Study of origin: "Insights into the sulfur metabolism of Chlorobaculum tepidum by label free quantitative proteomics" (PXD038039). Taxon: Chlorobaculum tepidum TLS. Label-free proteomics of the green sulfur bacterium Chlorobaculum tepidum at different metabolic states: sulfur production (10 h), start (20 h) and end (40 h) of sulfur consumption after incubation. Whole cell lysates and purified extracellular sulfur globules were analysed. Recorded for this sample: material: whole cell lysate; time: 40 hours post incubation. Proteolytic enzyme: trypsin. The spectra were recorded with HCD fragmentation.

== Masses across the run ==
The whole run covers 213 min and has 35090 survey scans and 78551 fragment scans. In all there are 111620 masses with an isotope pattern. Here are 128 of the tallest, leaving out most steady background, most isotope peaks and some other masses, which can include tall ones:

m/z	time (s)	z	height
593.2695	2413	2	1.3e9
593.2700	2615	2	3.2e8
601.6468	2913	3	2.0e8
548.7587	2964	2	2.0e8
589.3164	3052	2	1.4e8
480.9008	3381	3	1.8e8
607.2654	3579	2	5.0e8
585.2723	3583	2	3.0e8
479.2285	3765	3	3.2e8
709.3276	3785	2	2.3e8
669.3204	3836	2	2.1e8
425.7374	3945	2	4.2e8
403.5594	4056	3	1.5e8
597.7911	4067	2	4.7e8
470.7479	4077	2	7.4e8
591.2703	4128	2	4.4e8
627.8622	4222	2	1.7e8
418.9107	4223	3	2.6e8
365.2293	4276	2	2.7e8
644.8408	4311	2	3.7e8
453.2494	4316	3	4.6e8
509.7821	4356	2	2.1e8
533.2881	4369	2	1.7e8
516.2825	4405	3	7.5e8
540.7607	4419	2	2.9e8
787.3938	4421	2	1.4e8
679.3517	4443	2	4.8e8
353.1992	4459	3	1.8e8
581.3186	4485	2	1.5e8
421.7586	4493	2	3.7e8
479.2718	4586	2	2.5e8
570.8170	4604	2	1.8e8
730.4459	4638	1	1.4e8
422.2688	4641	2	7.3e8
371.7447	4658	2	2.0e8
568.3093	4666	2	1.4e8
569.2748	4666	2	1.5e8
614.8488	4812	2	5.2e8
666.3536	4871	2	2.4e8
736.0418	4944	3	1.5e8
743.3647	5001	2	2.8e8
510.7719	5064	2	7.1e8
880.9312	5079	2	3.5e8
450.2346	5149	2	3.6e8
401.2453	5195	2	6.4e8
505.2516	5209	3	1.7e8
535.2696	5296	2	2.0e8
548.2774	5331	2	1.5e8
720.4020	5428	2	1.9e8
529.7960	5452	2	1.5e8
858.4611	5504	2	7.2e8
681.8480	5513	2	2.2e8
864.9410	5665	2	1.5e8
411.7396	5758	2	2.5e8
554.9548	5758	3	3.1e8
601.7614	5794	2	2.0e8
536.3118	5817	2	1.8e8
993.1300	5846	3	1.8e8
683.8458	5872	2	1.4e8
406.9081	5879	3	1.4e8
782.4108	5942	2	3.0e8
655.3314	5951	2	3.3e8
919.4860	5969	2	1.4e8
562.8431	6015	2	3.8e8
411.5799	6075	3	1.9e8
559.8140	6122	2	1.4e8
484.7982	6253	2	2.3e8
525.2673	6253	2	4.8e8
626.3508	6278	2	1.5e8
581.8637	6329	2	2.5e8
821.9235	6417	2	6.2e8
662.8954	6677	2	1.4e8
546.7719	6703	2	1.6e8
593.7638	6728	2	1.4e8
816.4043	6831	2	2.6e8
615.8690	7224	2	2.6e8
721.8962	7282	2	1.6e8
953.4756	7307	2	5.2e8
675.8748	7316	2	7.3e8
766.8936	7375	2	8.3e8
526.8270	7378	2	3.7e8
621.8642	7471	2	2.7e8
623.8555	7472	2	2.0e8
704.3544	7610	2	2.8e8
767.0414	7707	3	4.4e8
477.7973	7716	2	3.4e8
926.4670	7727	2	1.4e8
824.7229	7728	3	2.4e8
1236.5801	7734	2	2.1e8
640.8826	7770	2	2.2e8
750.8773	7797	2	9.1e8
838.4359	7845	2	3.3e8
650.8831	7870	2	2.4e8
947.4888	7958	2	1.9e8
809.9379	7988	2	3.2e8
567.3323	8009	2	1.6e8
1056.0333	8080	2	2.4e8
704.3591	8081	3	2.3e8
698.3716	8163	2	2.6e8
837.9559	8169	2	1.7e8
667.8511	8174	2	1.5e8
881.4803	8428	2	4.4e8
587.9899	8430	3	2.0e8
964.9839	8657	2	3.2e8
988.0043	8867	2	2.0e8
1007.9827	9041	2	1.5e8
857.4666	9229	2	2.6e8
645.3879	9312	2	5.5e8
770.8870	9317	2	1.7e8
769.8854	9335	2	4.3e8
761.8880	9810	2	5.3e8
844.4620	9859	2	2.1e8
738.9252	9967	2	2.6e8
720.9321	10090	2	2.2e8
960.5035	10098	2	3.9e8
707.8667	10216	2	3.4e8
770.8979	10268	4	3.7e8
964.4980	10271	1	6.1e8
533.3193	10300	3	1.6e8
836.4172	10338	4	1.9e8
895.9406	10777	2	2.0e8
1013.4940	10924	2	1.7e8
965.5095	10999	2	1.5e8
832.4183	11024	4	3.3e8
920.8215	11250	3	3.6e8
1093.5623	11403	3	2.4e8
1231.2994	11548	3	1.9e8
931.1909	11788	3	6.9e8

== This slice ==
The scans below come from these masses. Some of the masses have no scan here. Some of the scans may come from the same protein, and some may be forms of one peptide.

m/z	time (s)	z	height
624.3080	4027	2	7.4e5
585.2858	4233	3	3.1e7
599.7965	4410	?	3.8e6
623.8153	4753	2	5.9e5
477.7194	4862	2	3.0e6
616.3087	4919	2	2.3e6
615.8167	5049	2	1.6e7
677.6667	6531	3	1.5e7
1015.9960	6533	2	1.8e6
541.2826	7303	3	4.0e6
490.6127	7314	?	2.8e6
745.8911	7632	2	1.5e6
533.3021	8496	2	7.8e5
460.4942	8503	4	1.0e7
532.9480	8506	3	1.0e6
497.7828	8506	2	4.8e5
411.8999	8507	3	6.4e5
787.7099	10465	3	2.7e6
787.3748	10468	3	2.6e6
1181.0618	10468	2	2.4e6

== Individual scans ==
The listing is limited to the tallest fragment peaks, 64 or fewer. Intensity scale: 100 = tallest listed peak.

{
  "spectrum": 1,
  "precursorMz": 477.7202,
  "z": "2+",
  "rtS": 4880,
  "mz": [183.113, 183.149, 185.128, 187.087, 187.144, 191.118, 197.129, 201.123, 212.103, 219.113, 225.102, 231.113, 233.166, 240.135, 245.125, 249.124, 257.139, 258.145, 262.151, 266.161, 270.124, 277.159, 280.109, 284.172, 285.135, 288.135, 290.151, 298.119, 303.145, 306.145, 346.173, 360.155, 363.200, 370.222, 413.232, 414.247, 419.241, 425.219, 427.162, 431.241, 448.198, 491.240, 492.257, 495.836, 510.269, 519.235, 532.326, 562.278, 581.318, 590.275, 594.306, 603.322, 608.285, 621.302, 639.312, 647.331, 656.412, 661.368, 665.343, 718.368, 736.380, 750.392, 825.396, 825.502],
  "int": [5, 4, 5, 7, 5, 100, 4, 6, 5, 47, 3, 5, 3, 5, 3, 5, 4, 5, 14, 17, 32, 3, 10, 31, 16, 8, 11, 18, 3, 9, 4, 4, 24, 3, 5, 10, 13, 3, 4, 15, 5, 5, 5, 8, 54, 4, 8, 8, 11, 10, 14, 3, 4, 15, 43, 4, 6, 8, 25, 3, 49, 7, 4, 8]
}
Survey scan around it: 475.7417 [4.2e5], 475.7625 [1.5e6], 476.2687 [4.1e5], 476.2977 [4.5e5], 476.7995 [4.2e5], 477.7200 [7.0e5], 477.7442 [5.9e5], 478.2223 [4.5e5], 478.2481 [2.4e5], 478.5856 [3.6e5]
Identified fragments:
262.151  y2 +SR
363.200  y3 +T
510.269  y4 +F
639.312  y5 +E
825.396  y6 +W
245.125  y2-NH3
346.173  y3-NH3
492.257  y4-H2O
621.302  y5-H2O
298.119  b2-H2O
427.162  b3-H2O
288.135  a2
Proposed sequence: EWEFTSR (almost certain, 99%)
From: Argininosuccinate synthase (argG, Q8KDE0)
Likely also present: AFAAYFHK, charge 2, m/z 477.74; its peaks: b2 219.113, y2 284.172, b3 290.151, y3 431.241, y4 594.306, y5 665.343, y6 736.380

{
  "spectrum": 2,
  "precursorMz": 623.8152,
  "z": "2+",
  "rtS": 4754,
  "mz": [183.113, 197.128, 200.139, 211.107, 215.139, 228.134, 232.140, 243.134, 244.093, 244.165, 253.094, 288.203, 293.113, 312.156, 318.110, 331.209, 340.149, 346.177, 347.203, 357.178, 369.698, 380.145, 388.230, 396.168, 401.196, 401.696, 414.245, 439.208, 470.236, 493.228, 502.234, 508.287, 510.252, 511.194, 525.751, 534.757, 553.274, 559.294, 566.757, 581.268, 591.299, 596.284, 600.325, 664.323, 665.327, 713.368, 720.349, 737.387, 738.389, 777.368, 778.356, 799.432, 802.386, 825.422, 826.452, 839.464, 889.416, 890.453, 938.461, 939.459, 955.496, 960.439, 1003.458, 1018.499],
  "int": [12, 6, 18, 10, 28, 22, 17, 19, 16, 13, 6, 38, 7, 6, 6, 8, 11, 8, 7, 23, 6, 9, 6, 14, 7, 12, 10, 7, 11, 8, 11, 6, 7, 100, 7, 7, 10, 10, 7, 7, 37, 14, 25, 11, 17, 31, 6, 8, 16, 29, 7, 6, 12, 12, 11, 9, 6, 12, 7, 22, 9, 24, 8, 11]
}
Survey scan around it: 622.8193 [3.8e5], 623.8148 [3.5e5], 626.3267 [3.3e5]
Identified fragments:
232.140  y2 +GR
331.209  y3 +V
388.230  y4 +G
720.349  y7 +AM[+15.9949]N
777.368  y8 +G
890.453  y9 +L
510.252  y10++ +E
228.134  b2 +LN
357.178  b3 +E
713.368  y8-CH4SO
826.452  y9-CH4SO
955.496  y10-CH4SO
211.107  b2-NH3
340.149  b3-NH3
200.139  a2
Proposed sequence: LNELGAM[+15.9949]NGVGR (almost certain, 99%)
From: Argininosuccinate synthase (argG, Q8KDE0)

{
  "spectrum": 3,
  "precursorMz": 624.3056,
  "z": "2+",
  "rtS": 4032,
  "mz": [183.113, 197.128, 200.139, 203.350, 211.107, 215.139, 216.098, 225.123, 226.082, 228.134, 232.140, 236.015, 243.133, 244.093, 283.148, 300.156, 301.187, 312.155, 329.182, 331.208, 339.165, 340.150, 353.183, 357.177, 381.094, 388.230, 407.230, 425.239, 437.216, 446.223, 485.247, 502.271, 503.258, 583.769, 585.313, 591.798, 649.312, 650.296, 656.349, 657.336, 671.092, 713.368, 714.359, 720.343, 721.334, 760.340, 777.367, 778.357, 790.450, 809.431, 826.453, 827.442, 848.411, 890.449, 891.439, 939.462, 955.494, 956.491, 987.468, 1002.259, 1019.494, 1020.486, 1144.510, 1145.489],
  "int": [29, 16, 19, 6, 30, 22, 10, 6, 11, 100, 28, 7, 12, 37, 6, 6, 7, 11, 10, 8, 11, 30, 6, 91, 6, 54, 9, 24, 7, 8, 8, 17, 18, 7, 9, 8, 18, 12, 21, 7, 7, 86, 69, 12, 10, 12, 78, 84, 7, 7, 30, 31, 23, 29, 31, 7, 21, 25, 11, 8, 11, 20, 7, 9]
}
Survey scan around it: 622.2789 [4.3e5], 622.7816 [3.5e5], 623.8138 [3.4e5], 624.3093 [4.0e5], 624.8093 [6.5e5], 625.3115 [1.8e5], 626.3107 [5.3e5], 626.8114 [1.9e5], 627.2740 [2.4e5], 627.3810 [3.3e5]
Compared with scan 2, this peptide measures about 0.98 Da heavier. The peaks in common include scan 2's b2, b3, y2, y3 and y4. Moved by the same mass: that scan's y7 to 721.334, y8 to 778.357, y9 to 891.439.
Identified fragments:
232.140  y2 +GR
331.208  y3 +V
388.230  y4 +G
503.258  y5 +N[+0.9840]
650.296  y6 +M[+15.9949]
721.334  y7 +A
778.357  y8 +G
891.439  y9 +L
446.223  y9++
1020.486  y10 +E
228.134  b2 +LN
357.177  b3 +E
657.336  y7-CH4SO
714.359  y8-CH4SO
827.442  y9-CH4SO
211.107  b2-NH3
339.165  b3-H2O
340.150  b3-NH3
200.139  a2
329.182  a3
215.139  int. EL-CO
216.098  int. NE-CO
225.123  int. EL-H2O
226.082  int. NE-H2O
243.133  int. EL
244.093  int. NE
300.156  int. ELG
Proposed sequence: LNELGAM[+15.9949]N[+0.9840]GVGR (highly likely, 95%)
From: Argininosuccinate synthase (argG, Q8KDE0)

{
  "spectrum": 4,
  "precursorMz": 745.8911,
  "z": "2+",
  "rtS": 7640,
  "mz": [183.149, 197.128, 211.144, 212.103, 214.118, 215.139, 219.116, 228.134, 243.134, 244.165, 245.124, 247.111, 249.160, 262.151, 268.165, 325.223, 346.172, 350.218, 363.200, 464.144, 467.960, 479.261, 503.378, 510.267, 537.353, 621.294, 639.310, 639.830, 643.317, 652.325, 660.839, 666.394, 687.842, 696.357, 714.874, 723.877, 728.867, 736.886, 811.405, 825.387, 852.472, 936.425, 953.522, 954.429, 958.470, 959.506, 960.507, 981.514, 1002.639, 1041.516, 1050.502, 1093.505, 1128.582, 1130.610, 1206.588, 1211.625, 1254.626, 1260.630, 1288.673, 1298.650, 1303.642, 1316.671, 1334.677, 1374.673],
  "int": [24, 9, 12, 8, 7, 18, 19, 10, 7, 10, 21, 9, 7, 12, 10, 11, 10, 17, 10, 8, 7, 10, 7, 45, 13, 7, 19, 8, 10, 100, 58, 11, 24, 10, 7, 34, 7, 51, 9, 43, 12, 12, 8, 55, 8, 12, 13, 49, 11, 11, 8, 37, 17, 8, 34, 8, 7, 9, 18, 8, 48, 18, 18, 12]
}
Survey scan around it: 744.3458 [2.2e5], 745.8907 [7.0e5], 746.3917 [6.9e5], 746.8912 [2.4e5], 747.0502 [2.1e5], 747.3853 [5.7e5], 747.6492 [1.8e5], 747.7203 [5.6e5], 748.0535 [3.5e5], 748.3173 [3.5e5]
Relative to scan 1, this peptide measures about 536.34 Da heavier. The peaks in common include scan 1's y2, y3, y4, y5 and y6.
Identified fragments:
262.151  y2 +SR
363.200  y3 +T
510.267  y4 +F
639.310  y5 +E
825.387  y6 +W
954.429  y7 +E
660.839  y10++ +PLR
696.357  y11++ +A
268.165  b3 +VAP
537.353  b5 +LR
666.394  b6 +E
852.472  b7 +W
981.514  b8 +E
1128.582  b9 +F
1316.671  b11 +TS
245.124  y2-NH3
346.172  y3-NH3
621.294  y5-H2O
936.425  y7-H2O
1093.505  y8-NH3
1206.588  y9-NH3
1303.642  y10-NH3
652.325  y10-NH3++
1374.673  y11-NH3
687.842  y11-NH3++
1211.625  b10-H2O
1298.650  b11-H2O
953.522  a8
1288.673  a11
736.886  prec-H2O++
183.149  int. PL-CO
211.144  int. PL
811.405  int. PLREWE
Proposed sequence: VAPLREWEFTSR (almost certain, 99%)
From: Argininosuccinate synthase (argG, Q8KDE0)

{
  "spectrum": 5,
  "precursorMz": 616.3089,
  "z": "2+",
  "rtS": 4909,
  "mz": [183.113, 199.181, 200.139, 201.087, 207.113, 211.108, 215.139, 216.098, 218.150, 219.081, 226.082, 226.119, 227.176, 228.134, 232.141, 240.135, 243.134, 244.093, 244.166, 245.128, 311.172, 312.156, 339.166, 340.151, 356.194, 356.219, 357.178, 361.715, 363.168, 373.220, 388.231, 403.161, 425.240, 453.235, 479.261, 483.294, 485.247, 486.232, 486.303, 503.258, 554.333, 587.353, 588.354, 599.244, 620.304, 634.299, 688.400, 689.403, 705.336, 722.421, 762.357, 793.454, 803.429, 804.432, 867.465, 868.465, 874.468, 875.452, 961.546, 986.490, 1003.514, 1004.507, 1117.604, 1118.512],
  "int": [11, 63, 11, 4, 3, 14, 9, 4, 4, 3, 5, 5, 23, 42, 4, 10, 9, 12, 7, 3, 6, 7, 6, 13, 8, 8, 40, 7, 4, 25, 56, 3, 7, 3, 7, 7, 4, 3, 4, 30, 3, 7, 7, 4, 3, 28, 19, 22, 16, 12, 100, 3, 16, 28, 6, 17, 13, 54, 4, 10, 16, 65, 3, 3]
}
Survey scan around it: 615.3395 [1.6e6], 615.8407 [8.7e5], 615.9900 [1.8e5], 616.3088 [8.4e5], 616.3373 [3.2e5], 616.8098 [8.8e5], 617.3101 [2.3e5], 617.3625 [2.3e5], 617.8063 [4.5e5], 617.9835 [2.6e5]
Relative to scan 3, the neutral mass is about 15.99 Da lighter. Shared peaks include scan 3's b2, b3, y2, y4 and y5. Moved by the same mass: that scan's y6 to 634.299, y7 to 705.336, y8 to 762.357.
Identified fragments:
232.141  y2 +GR
388.231  y4 +GV
503.258  y5 +N[+0.9840]
634.299  y6 +M
705.336  y7 +A
762.357  y8 +G
228.134  b2 +LN
357.178  b3 +E
486.232  y5-NH3
211.108  b2-NH3
339.166  b3-H2O
340.151  b3-NH3
453.235  b4-NH3
200.139  a2
215.139  int. EL-CO
216.098  int. NE-CO
226.082  int. NE-H2O
243.134  int. EL
244.093  int. NE
Proposed sequence: LNELGAMN[+0.9840]GVGR (almost certain, 99%)
From: Argininosuccinate synthase (argG, Q8KDE0)

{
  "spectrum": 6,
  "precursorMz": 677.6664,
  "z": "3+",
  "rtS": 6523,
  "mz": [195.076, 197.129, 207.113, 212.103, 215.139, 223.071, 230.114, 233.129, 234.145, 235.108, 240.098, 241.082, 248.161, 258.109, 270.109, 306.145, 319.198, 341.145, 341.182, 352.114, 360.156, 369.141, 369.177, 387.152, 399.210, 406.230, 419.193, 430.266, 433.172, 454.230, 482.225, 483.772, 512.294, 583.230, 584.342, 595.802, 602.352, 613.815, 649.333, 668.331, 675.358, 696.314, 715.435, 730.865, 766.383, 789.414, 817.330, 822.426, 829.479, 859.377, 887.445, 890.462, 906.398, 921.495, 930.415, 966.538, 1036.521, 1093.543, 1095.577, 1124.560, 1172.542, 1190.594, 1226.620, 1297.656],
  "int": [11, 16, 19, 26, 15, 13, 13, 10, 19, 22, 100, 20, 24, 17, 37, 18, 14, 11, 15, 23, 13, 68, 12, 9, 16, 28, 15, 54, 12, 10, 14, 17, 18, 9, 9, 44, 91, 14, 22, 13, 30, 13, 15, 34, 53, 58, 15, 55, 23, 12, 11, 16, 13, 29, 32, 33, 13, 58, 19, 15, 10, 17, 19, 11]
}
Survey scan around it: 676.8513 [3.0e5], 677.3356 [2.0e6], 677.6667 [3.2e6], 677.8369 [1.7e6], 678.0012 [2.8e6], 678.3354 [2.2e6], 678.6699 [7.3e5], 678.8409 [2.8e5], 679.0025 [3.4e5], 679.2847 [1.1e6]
Identified fragments:
248.161  y2 +TK
319.198  y3 +A
406.230  y4 +S
602.352  y6 +PV
715.435  y7 +I
829.479  y8 +N
966.538  y9 +H
483.772  y9++
1095.577  y10 +E
1226.620  y11 +M
613.815  y11++
1297.656  y12 +A
649.333  y12++
730.865  y13++ +Y
766.383  y14++ +A
887.445  y16++ +EI
258.109  b2 +EQ
387.152  b3 +E
584.342  y6-H2O
240.098  b2-H2O
241.082  b2-NH3
369.141  b3-H2O
482.225  b4-H2O
230.114  a2
197.129  int. PV
207.113  int. AY-CO
235.108  int. AY
306.145  int. AYA
Proposed sequence: EQEIAYAMEHNIPVSATK (almost certain, 99%)
From: Argininosuccinate synthase (argG, Q8KDE0)
Likely also present: QTSFTPFDPVSK, charge 2, m/z 677.34; its peaks: y2 234.145, y4 430.266, y7 789.414, y8 890.462, y10 1124.560

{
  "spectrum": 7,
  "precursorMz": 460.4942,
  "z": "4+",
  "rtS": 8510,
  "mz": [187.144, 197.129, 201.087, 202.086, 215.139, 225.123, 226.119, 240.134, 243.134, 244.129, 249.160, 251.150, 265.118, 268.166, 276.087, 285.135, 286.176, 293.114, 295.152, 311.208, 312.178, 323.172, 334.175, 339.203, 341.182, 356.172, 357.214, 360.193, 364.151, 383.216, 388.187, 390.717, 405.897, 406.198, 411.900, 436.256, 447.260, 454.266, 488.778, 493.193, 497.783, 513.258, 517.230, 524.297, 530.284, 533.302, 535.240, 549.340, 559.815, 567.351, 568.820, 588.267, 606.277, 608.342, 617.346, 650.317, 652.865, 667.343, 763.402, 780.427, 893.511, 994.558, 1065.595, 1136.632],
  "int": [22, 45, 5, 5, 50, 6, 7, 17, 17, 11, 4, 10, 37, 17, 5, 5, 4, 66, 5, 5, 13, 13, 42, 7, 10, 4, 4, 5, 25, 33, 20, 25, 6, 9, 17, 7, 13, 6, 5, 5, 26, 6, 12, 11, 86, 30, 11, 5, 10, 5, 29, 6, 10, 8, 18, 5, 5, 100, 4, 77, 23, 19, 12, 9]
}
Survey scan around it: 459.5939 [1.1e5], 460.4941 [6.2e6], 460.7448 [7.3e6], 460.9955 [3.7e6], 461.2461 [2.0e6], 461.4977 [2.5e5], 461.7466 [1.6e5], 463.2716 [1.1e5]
Identified fragments:
312.178  y2 +HR
383.216  y3 +A
530.284  y4 +F
667.343  y5 +H
334.175  y5++
780.427  y6 +L
390.717  y6++
893.511  y7 +I
447.260  y7++
994.558  y8 +T
497.783  y8++
1065.595  y9 +A
533.302  y9++
1136.632  y10 +A
568.820  y10++
617.346  y11++ +P
411.900  y11+++
652.865  y12++ +A
243.134  b2 +EI
406.198  b3 +Y
535.240  b4 +E
606.277  b5 +A
295.152  y2-NH3
513.258  y4-NH3
650.317  y5-NH3
763.402  y6-NH3
488.778  y8-H2O++
524.297  y9-H2O++
559.815  y10-H2O++
608.342  y11-H2O++
225.123  b2-H2O
388.187  b3-H2O
517.230  b4-H2O
588.267  b5-H2O
215.139  a2
201.087  int. EA
226.119  int. AAT-H2O
240.134  int. APA
244.129  int. AAT
251.150  int. LH
265.118  int. YE-CO
268.166  int. ATI-H2O
285.135  int. HF
286.176  int. ATI
293.114  int. YE
341.182  int. PAAT
356.172  int. HFA
357.214  int. AATI
364.151  int. YEA
454.266  int. PAATI
567.351  int. PAATIL
Proposed sequence: EIYEAPAATILHFAHR (almost certain, 99%)
From: Argininosuccinate synthase (argG, Q8KDE0)

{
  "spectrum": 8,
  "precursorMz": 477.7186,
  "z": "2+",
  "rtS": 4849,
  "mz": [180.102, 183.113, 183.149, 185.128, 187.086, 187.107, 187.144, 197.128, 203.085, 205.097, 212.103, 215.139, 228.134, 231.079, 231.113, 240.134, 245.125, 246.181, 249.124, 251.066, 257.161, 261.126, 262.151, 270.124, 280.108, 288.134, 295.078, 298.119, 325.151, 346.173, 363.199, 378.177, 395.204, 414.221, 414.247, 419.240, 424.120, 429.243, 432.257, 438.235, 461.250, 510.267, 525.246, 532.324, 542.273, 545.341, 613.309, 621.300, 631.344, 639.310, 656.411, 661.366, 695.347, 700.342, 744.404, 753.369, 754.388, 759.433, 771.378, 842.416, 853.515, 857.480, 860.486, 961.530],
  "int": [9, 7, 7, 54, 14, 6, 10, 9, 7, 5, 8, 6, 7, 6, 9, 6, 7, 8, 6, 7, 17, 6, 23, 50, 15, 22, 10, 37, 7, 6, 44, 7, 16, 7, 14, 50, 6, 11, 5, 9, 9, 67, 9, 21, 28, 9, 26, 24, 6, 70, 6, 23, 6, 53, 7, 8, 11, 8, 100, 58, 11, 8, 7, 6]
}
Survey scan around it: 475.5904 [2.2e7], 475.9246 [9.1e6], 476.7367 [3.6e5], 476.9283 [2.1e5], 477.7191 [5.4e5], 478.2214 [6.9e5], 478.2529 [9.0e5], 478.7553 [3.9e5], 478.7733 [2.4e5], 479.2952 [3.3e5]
Same precursor as scan 1. The peaks in common include that scan's y2, y3, y4 and y5.
Identified fragments:
262.151  y2 +SR
363.199  y3 +T
510.267  y4 +F
639.310  y5 +E
245.125  y2-NH3
346.173  y3-NH3
621.300  y5-H2O
298.119  b2-H2O
288.134  a2
Proposed sequence: EWEFTSR (almost certain, 99%)
From: Argininosuccinate synthase (argG, Q8KDE0)

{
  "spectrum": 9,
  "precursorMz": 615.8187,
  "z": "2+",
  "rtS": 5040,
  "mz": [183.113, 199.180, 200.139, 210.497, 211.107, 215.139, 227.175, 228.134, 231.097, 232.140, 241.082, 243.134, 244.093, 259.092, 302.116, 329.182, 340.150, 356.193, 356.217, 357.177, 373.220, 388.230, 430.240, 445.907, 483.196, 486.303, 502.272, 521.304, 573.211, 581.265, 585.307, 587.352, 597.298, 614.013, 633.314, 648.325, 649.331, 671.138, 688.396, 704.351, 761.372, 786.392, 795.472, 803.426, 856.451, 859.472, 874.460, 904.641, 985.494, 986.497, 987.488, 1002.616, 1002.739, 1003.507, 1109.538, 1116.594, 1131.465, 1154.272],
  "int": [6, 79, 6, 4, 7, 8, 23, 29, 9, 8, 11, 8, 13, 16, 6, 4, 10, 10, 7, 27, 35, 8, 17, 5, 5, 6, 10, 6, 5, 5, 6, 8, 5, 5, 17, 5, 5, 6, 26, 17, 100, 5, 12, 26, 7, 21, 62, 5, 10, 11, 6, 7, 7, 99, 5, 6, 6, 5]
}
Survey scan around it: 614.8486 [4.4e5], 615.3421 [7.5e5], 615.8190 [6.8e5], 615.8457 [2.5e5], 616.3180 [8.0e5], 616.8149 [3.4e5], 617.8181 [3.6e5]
Against scan 5, this peptide measures about 0.98 Da lighter. Shared peaks include scan 5's b2, b3, y2 and y4. Moved by the same mass: that scan's y5 to 502.272, y6 to 633.314, y7 to 704.351, y8 to 761.372.
Identified fragments:
232.140  y2 +GR
388.230  y4 +GV
502.272  y5 +N
633.314  y6 +M
704.351  y7 +A
761.372  y8 +G
874.460  y9 +L
1003.507  y10 +E
228.134  b2 +LN
357.177  b3 +E
985.494  y10-H2O
211.107  b2-NH3
340.150  b3-NH3
200.139  a2
329.182  a3
215.139  int. EL-CO
243.134  int. EL
244.093  int. NE
986.497  y10-H2O iso1
Proposed sequence: LNELGAMNGVGR (almost certain, 99%)
From: Argininosuccinate synthase (argG, Q8KDE0)
Likely also present: LIEANTTIPTR, charge 2, m/z 614.85; its peaks: b2 227.175, b3 356.217, y3 373.220, y4 486.303, y5 587.352, y6 688.396

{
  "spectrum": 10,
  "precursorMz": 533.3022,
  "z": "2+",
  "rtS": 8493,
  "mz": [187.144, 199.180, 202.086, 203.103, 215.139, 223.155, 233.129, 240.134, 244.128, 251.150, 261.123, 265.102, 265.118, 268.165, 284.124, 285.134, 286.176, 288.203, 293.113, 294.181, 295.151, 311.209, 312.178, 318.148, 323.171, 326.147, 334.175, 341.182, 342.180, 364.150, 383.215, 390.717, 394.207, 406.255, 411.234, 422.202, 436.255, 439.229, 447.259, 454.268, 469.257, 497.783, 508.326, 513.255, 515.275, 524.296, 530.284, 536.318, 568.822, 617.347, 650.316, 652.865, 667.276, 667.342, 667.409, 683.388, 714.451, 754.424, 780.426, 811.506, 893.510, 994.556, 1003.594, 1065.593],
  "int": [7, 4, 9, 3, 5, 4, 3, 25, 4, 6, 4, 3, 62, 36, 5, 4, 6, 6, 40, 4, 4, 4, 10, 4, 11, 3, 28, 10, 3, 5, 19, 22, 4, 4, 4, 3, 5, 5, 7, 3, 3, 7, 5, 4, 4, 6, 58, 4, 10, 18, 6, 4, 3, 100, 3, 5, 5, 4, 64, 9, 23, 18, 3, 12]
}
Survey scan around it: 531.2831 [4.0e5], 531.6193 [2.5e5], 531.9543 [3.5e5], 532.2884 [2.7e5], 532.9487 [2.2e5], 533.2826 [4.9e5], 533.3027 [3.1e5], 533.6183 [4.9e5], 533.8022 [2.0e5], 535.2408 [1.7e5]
Compared with scan 7, this peptide measures about 773.36 Da lighter. Recurring here: scan 7's y5, y5++, y6, y6++, y7, y7++, y8 and y8++.
Identified fragments:
312.178  y2 +HR
383.215  y3 +A
530.284  y4 +F
667.342  y5 +H
334.175  y5++
780.426  y6 +L
390.717  y6++
893.510  y7 +I
447.259  y7++
994.556  y8 +T
497.783  y8++
286.176  b3 +ATI
536.318  b5 +LH
683.388  b6 +F
754.424  b7 +A
295.151  y2-NH3
513.255  y4-NH3
650.316  y5-NH3
268.165  b3-H2O
508.326  a5
524.296  prec-H2O++
1065.593  prec
187.144  int. TI-CO
215.139  int. TI
223.155  int. LH-CO
251.150  int. LH
285.134  int. HF
469.257  int. LHFA
Proposed sequence: ATILHFAHR (almost certain, 99%)
From: Argininosuccinate synthase (argG, Q8KDE0)

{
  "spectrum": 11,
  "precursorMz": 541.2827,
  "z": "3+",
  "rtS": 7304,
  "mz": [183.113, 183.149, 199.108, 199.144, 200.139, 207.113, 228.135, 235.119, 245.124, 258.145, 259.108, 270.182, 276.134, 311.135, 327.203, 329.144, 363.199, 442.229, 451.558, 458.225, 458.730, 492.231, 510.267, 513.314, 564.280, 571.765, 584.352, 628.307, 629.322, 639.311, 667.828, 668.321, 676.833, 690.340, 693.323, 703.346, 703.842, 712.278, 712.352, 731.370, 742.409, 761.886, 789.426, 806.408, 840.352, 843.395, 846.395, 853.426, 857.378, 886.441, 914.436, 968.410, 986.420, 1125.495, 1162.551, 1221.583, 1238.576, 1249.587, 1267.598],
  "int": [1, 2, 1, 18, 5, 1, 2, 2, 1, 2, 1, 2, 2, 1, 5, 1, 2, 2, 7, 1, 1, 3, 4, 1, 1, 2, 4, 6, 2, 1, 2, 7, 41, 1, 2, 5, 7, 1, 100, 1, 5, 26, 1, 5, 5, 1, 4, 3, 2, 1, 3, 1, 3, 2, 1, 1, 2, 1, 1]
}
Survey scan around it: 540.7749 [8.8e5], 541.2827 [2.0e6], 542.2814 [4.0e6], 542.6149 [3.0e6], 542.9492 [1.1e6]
Compared with scan 4, the neutral mass is about 131.06 Da heavier. Shared peaks include that scan's y3, y4 and y5. Shifted by that mass, divided by the ion's charge: scan 4's y11++ to 761.886 (y12++ here).
Identified fragments:
363.199  y3 +TSR
510.267  y4 +F
639.311  y5 +E
857.378  y6 +W[+31.9898]
986.420  y7 +E
571.765  y8++ +R
628.307  y9++ +L
676.833  y10++ +P
451.558  y10+++
712.352  y11++ +A
761.886  y12++ +V
199.144  b2 +VV
270.182  b3 +A
245.124  y2-NH3
840.352  y6-NH3
968.410  y7-H2O
1125.495  y8-NH3
1238.576  y9-NH3
667.828  y10-H2O++
668.321  y10-NH3++
703.346  y11-H2O++
703.842  y11-NH3++
843.395  int. PLREW[+31.9898]E
Proposed sequence: VVAPLREW[+31.9898]EFTSR (highly likely, 90%)
From: Argininosuccinate synthase (argG, Q8KDE0)

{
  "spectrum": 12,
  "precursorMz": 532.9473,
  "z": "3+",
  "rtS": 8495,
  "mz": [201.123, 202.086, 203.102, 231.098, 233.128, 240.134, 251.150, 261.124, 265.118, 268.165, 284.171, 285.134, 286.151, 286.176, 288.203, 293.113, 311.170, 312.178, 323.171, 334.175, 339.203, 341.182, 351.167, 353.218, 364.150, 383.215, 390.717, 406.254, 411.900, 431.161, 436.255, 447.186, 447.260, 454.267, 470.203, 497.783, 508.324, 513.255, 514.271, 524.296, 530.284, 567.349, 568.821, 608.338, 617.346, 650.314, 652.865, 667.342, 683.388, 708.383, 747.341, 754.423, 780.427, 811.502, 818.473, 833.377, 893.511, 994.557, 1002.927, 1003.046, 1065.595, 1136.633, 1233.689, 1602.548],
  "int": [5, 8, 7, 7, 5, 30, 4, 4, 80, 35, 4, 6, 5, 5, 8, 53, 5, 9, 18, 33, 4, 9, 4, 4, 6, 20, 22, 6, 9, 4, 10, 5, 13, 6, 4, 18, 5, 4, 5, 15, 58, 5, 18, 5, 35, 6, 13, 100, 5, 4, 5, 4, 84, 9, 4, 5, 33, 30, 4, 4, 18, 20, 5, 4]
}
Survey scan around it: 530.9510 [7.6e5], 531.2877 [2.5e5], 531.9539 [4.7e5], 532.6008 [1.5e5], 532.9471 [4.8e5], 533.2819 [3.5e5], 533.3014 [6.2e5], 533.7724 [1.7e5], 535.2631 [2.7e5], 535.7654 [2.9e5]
Relative to scan 7, this peptide measures about 242.13 Da lighter. Recurring here: that scan's y8, y8++, y9, y10, y10++, y11++, y11+++ and y12++. Shifted by that mass: that scan's b4 to 293.113 (b2 here), b5 to 364.150 (b3 here).
Identified fragments:
312.178  y2 +HR
383.215  y3 +A
530.284  y4 +F
667.342  y5 +H
334.175  y5++
780.427  y6 +L
390.717  y6++
893.511  y7 +I
447.260  y7++
994.557  y8 +T
497.783  y8++
1065.595  y9 +A
1136.633  y10 +A
568.821  y10++
1233.689  y11 +P
617.346  y11++
411.900  y11+++
652.865  y12++ +A
293.113  b2 +YE
364.150  b3 +A
513.255  y4-NH3
650.314  y5-NH3
524.296  y9-H2O++
608.338  y11-H2O++
708.383  y13-H2O++
265.118  a2
240.134  int. APA
251.150  int. LH
268.165  int. ATI-H2O
285.134  int. HF
286.176  int. ATI
311.170  int. APAA
341.182  int. PAAT
454.267  int. PAATI
567.349  int. PAATIL
Proposed sequence: YEAPAATILHFAHR (almost certain, 99%)
From: Argininosuccinate synthase (argG, Q8KDE0)

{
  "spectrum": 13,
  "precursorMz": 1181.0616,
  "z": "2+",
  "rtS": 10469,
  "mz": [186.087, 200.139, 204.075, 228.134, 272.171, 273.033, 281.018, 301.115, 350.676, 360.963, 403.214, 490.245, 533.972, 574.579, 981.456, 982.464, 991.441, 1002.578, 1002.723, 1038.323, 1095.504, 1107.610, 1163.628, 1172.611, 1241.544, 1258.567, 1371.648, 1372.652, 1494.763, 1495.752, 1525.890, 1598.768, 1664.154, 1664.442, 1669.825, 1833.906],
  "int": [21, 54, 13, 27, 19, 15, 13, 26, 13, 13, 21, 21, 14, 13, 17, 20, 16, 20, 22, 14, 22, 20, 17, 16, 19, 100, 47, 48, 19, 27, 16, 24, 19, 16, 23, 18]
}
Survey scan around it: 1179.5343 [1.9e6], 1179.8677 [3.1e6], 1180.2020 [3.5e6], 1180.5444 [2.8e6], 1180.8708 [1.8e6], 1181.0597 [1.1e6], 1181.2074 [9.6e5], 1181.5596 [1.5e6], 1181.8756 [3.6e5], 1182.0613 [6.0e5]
Identified fragments:
403.214  y3 +PMR
490.245  y4 +S
981.456  y8
1095.504  y9 +N
1258.567  y10 +Y
1371.648  y11 +I
1598.768  y13 +NL
1669.825  y14 +A
228.134  b2 +NI
1241.544  y10-NH3
200.139  a2
186.087  int. GQ
301.115  int. GQD
982.464  y8 iso1
1372.652  y11 iso1
Proposed sequence: NIGQDYANLIYNGTWFSPMR via the M+1 peak (highly likely, 90%)
From: Argininosuccinate synthase (argG, Q8KDE0)

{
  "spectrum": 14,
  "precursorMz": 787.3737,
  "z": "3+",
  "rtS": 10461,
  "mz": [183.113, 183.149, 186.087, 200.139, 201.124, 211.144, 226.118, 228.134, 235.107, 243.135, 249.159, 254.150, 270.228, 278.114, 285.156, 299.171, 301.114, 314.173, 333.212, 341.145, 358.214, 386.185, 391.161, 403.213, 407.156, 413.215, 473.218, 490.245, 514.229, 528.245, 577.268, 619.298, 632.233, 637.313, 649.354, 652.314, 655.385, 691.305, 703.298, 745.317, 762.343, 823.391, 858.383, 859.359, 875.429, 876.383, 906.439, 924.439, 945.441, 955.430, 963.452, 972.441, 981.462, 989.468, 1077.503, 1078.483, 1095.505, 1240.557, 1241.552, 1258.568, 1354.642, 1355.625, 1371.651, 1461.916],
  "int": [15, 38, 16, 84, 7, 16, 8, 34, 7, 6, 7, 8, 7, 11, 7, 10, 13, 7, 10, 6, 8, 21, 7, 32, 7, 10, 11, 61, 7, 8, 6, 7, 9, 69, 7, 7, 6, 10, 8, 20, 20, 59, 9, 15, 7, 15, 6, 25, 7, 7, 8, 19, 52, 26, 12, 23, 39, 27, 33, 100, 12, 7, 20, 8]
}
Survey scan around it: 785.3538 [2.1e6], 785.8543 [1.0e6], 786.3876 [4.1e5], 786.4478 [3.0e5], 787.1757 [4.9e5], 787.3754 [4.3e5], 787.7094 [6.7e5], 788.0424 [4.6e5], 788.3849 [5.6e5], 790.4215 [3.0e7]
Identified fragments:
403.213  y3 +PMR
490.245  y4 +S
637.313  y5 +F
823.391  y6 +W
924.439  y7 +T
981.462  y8 +G
1095.505  y9 +N
1258.568  y10 +Y
1371.651  y11 +I
228.134  b2 +NI
285.156  b3 +G
413.215  b4 +Q
528.245  b5 +D
691.305  b6 +Y
762.343  b7 +A
876.383  b8 +N
989.468  b9 +L
386.185  y3-NH3
473.218  y4-NH3
619.298  y5-H2O
963.452  y8-H2O
1077.503  y9-H2O
1078.483  y9-NH3
1240.557  y10-H2O
1241.552  y10-NH3
745.317  b7-NH3
859.359  b8-NH3
972.441  b9-NH3
200.139  a2
186.087  int. GQ
235.107  int. YA
278.114  int. YN
299.171  int. IGQ
301.114  int. GQD
407.156  int. QDY
Proposed sequence: NIGQDYANLIYNGTWFSPMR (almost certain, 99%)
From: Argininosuccinate synthase (argG, Q8KDE0)

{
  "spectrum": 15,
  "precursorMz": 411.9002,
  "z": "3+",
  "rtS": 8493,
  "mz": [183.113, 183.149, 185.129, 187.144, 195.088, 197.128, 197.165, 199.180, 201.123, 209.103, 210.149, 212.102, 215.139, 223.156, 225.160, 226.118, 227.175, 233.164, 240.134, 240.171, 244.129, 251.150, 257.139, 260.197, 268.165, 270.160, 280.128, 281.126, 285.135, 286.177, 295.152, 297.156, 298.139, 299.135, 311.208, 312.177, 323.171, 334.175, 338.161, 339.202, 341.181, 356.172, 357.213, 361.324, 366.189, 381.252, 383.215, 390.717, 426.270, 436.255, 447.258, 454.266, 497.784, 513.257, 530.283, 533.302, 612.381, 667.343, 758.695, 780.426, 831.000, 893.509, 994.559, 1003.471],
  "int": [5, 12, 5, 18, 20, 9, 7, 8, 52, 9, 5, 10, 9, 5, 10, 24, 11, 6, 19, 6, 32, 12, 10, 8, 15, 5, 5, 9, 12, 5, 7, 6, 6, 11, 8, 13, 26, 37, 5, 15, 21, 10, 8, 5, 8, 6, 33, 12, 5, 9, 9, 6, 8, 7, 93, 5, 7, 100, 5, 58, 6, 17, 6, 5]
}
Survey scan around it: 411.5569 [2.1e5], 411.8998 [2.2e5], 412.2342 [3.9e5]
Relative to scan 10, this peptide measures about 168.09 Da heavier. Recurring here: that scan's y5, y5++, y6, y6++, y7, y7++, y8 and y8++. Shifted by that mass: that scan's b3 to 454.266 (b5 here).
Identified fragments:
312.177  y2 +HR
383.215  y3 +A
530.283  y4 +F
667.343  y5 +H
334.175  y5++
780.426  y6 +L
390.717  y6++
893.509  y7 +I
447.258  y7++
994.559  y8 +T
497.784  y8++
533.302  y9++ +A
240.134  b3 +PAA
341.181  b4 +T
454.266  b5 +I
295.152  y2-NH3
366.189  y3-NH3
513.257  y4-NH3
323.171  b4-H2O
436.255  b5-H2O
426.270  a5
187.144  int. TI-CO
197.128  int. TI-H2O
199.180  int. IL-CO
209.103  int. AH
215.139  int. TI
223.156  int. LH-CO
226.118  int. AAT-H2O
227.175  int. IL
244.129  int. AAT
251.150  int. LH
257.139  int. HF-CO
268.165  int. ATI-H2O
285.135  int. HF
286.177  int. ATI
356.172  int. HFA
357.213  int. AATI
Proposed sequence: PAATILHFAHR (almost certain, 99%)
From: Argininosuccinate synthase (argG, Q8KDE0)

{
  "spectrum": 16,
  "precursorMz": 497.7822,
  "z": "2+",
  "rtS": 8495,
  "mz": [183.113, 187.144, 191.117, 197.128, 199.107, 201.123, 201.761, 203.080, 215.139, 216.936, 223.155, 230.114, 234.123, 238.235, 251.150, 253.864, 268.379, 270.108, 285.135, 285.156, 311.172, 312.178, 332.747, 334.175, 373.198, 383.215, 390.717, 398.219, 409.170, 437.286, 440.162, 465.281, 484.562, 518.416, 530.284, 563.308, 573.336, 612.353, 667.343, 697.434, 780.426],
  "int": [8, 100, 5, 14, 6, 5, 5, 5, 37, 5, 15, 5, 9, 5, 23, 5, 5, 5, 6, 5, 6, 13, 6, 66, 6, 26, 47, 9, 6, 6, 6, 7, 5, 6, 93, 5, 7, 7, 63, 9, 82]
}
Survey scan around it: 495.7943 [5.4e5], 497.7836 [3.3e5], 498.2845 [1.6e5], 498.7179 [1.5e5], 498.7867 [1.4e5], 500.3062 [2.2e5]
Compared with scan 10, this peptide measures about 71.04 Da lighter. Shared peaks include scan 10's y2, y3, y4, y5, y5++, y6 and y6++. Shifted by that mass: that scan's b3 to 215.139 (b2 here), b5 to 465.281 (b4 here), b6 to 612.353 (b5 here).
Identified fragments:
312.178  y2 +HR
383.215  y3 +A
530.284  y4 +F
667.343  y5 +H
334.175  y5++
780.426  y6 +L
390.717  y6++
215.139  b2 +TI
465.281  b4 +LH
612.353  b5 +F
197.128  b2-H2O
187.144  a2
437.286  a4
223.155  int. LH-CO
251.150  int. LH
285.135  int. HF
398.219  int. LHF
Proposed sequence: TILHFAHR (almost certain, 99%)
From: Argininosuccinate synthase (argG, Q8KDE0)

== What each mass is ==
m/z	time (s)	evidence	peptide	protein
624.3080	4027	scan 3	LNELGAM[+15.9949]N[+0.9840]GVGR	argG
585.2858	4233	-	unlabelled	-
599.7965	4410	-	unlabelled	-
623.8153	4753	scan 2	LNELGAM[+15.9949]NGVGR	argG
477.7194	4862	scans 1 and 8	EWEFTSR	argG
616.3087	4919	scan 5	LNELGAMN[+0.9840]GVGR	argG
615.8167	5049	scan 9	LNELGAMNGVGR	argG
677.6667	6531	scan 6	EQEIAYAMEHNIPVSATK	argG
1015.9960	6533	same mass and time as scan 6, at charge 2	EQEIAYAMEHNIPVSATK	argG
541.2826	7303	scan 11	VVAPLREW[+31.9898]EFTSR	argG
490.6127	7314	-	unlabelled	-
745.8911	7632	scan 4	VAPLREWEFTSR	argG
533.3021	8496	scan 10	ATILHFAHR	argG
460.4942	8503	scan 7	EIYEAPAATILHFAHR	argG
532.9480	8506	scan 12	YEAPAATILHFAHR	argG
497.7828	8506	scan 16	TILHFAHR	argG
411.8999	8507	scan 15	PAATILHFAHR	argG
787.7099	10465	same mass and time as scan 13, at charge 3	NIGQDYANLIYNGTWFSPMR via the M+1 peak	argG
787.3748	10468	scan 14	NIGQDYANLIYNGTWFSPMR	argG
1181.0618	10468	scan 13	NIGQDYANLIYNGTWFSPMR via the M+1 peak	argG

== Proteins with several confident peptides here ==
- Scans 1, 2, 3, 4, 5, 6, 7, 8, 9, 10, 11, 12, 13, 14, 15 and 16: 11 peptides of Argininosuccinate synthase (argG, Q8KDE0). These scans cover residues 142-172, 246-257, 272-287 and 304-323 of its 401 residues.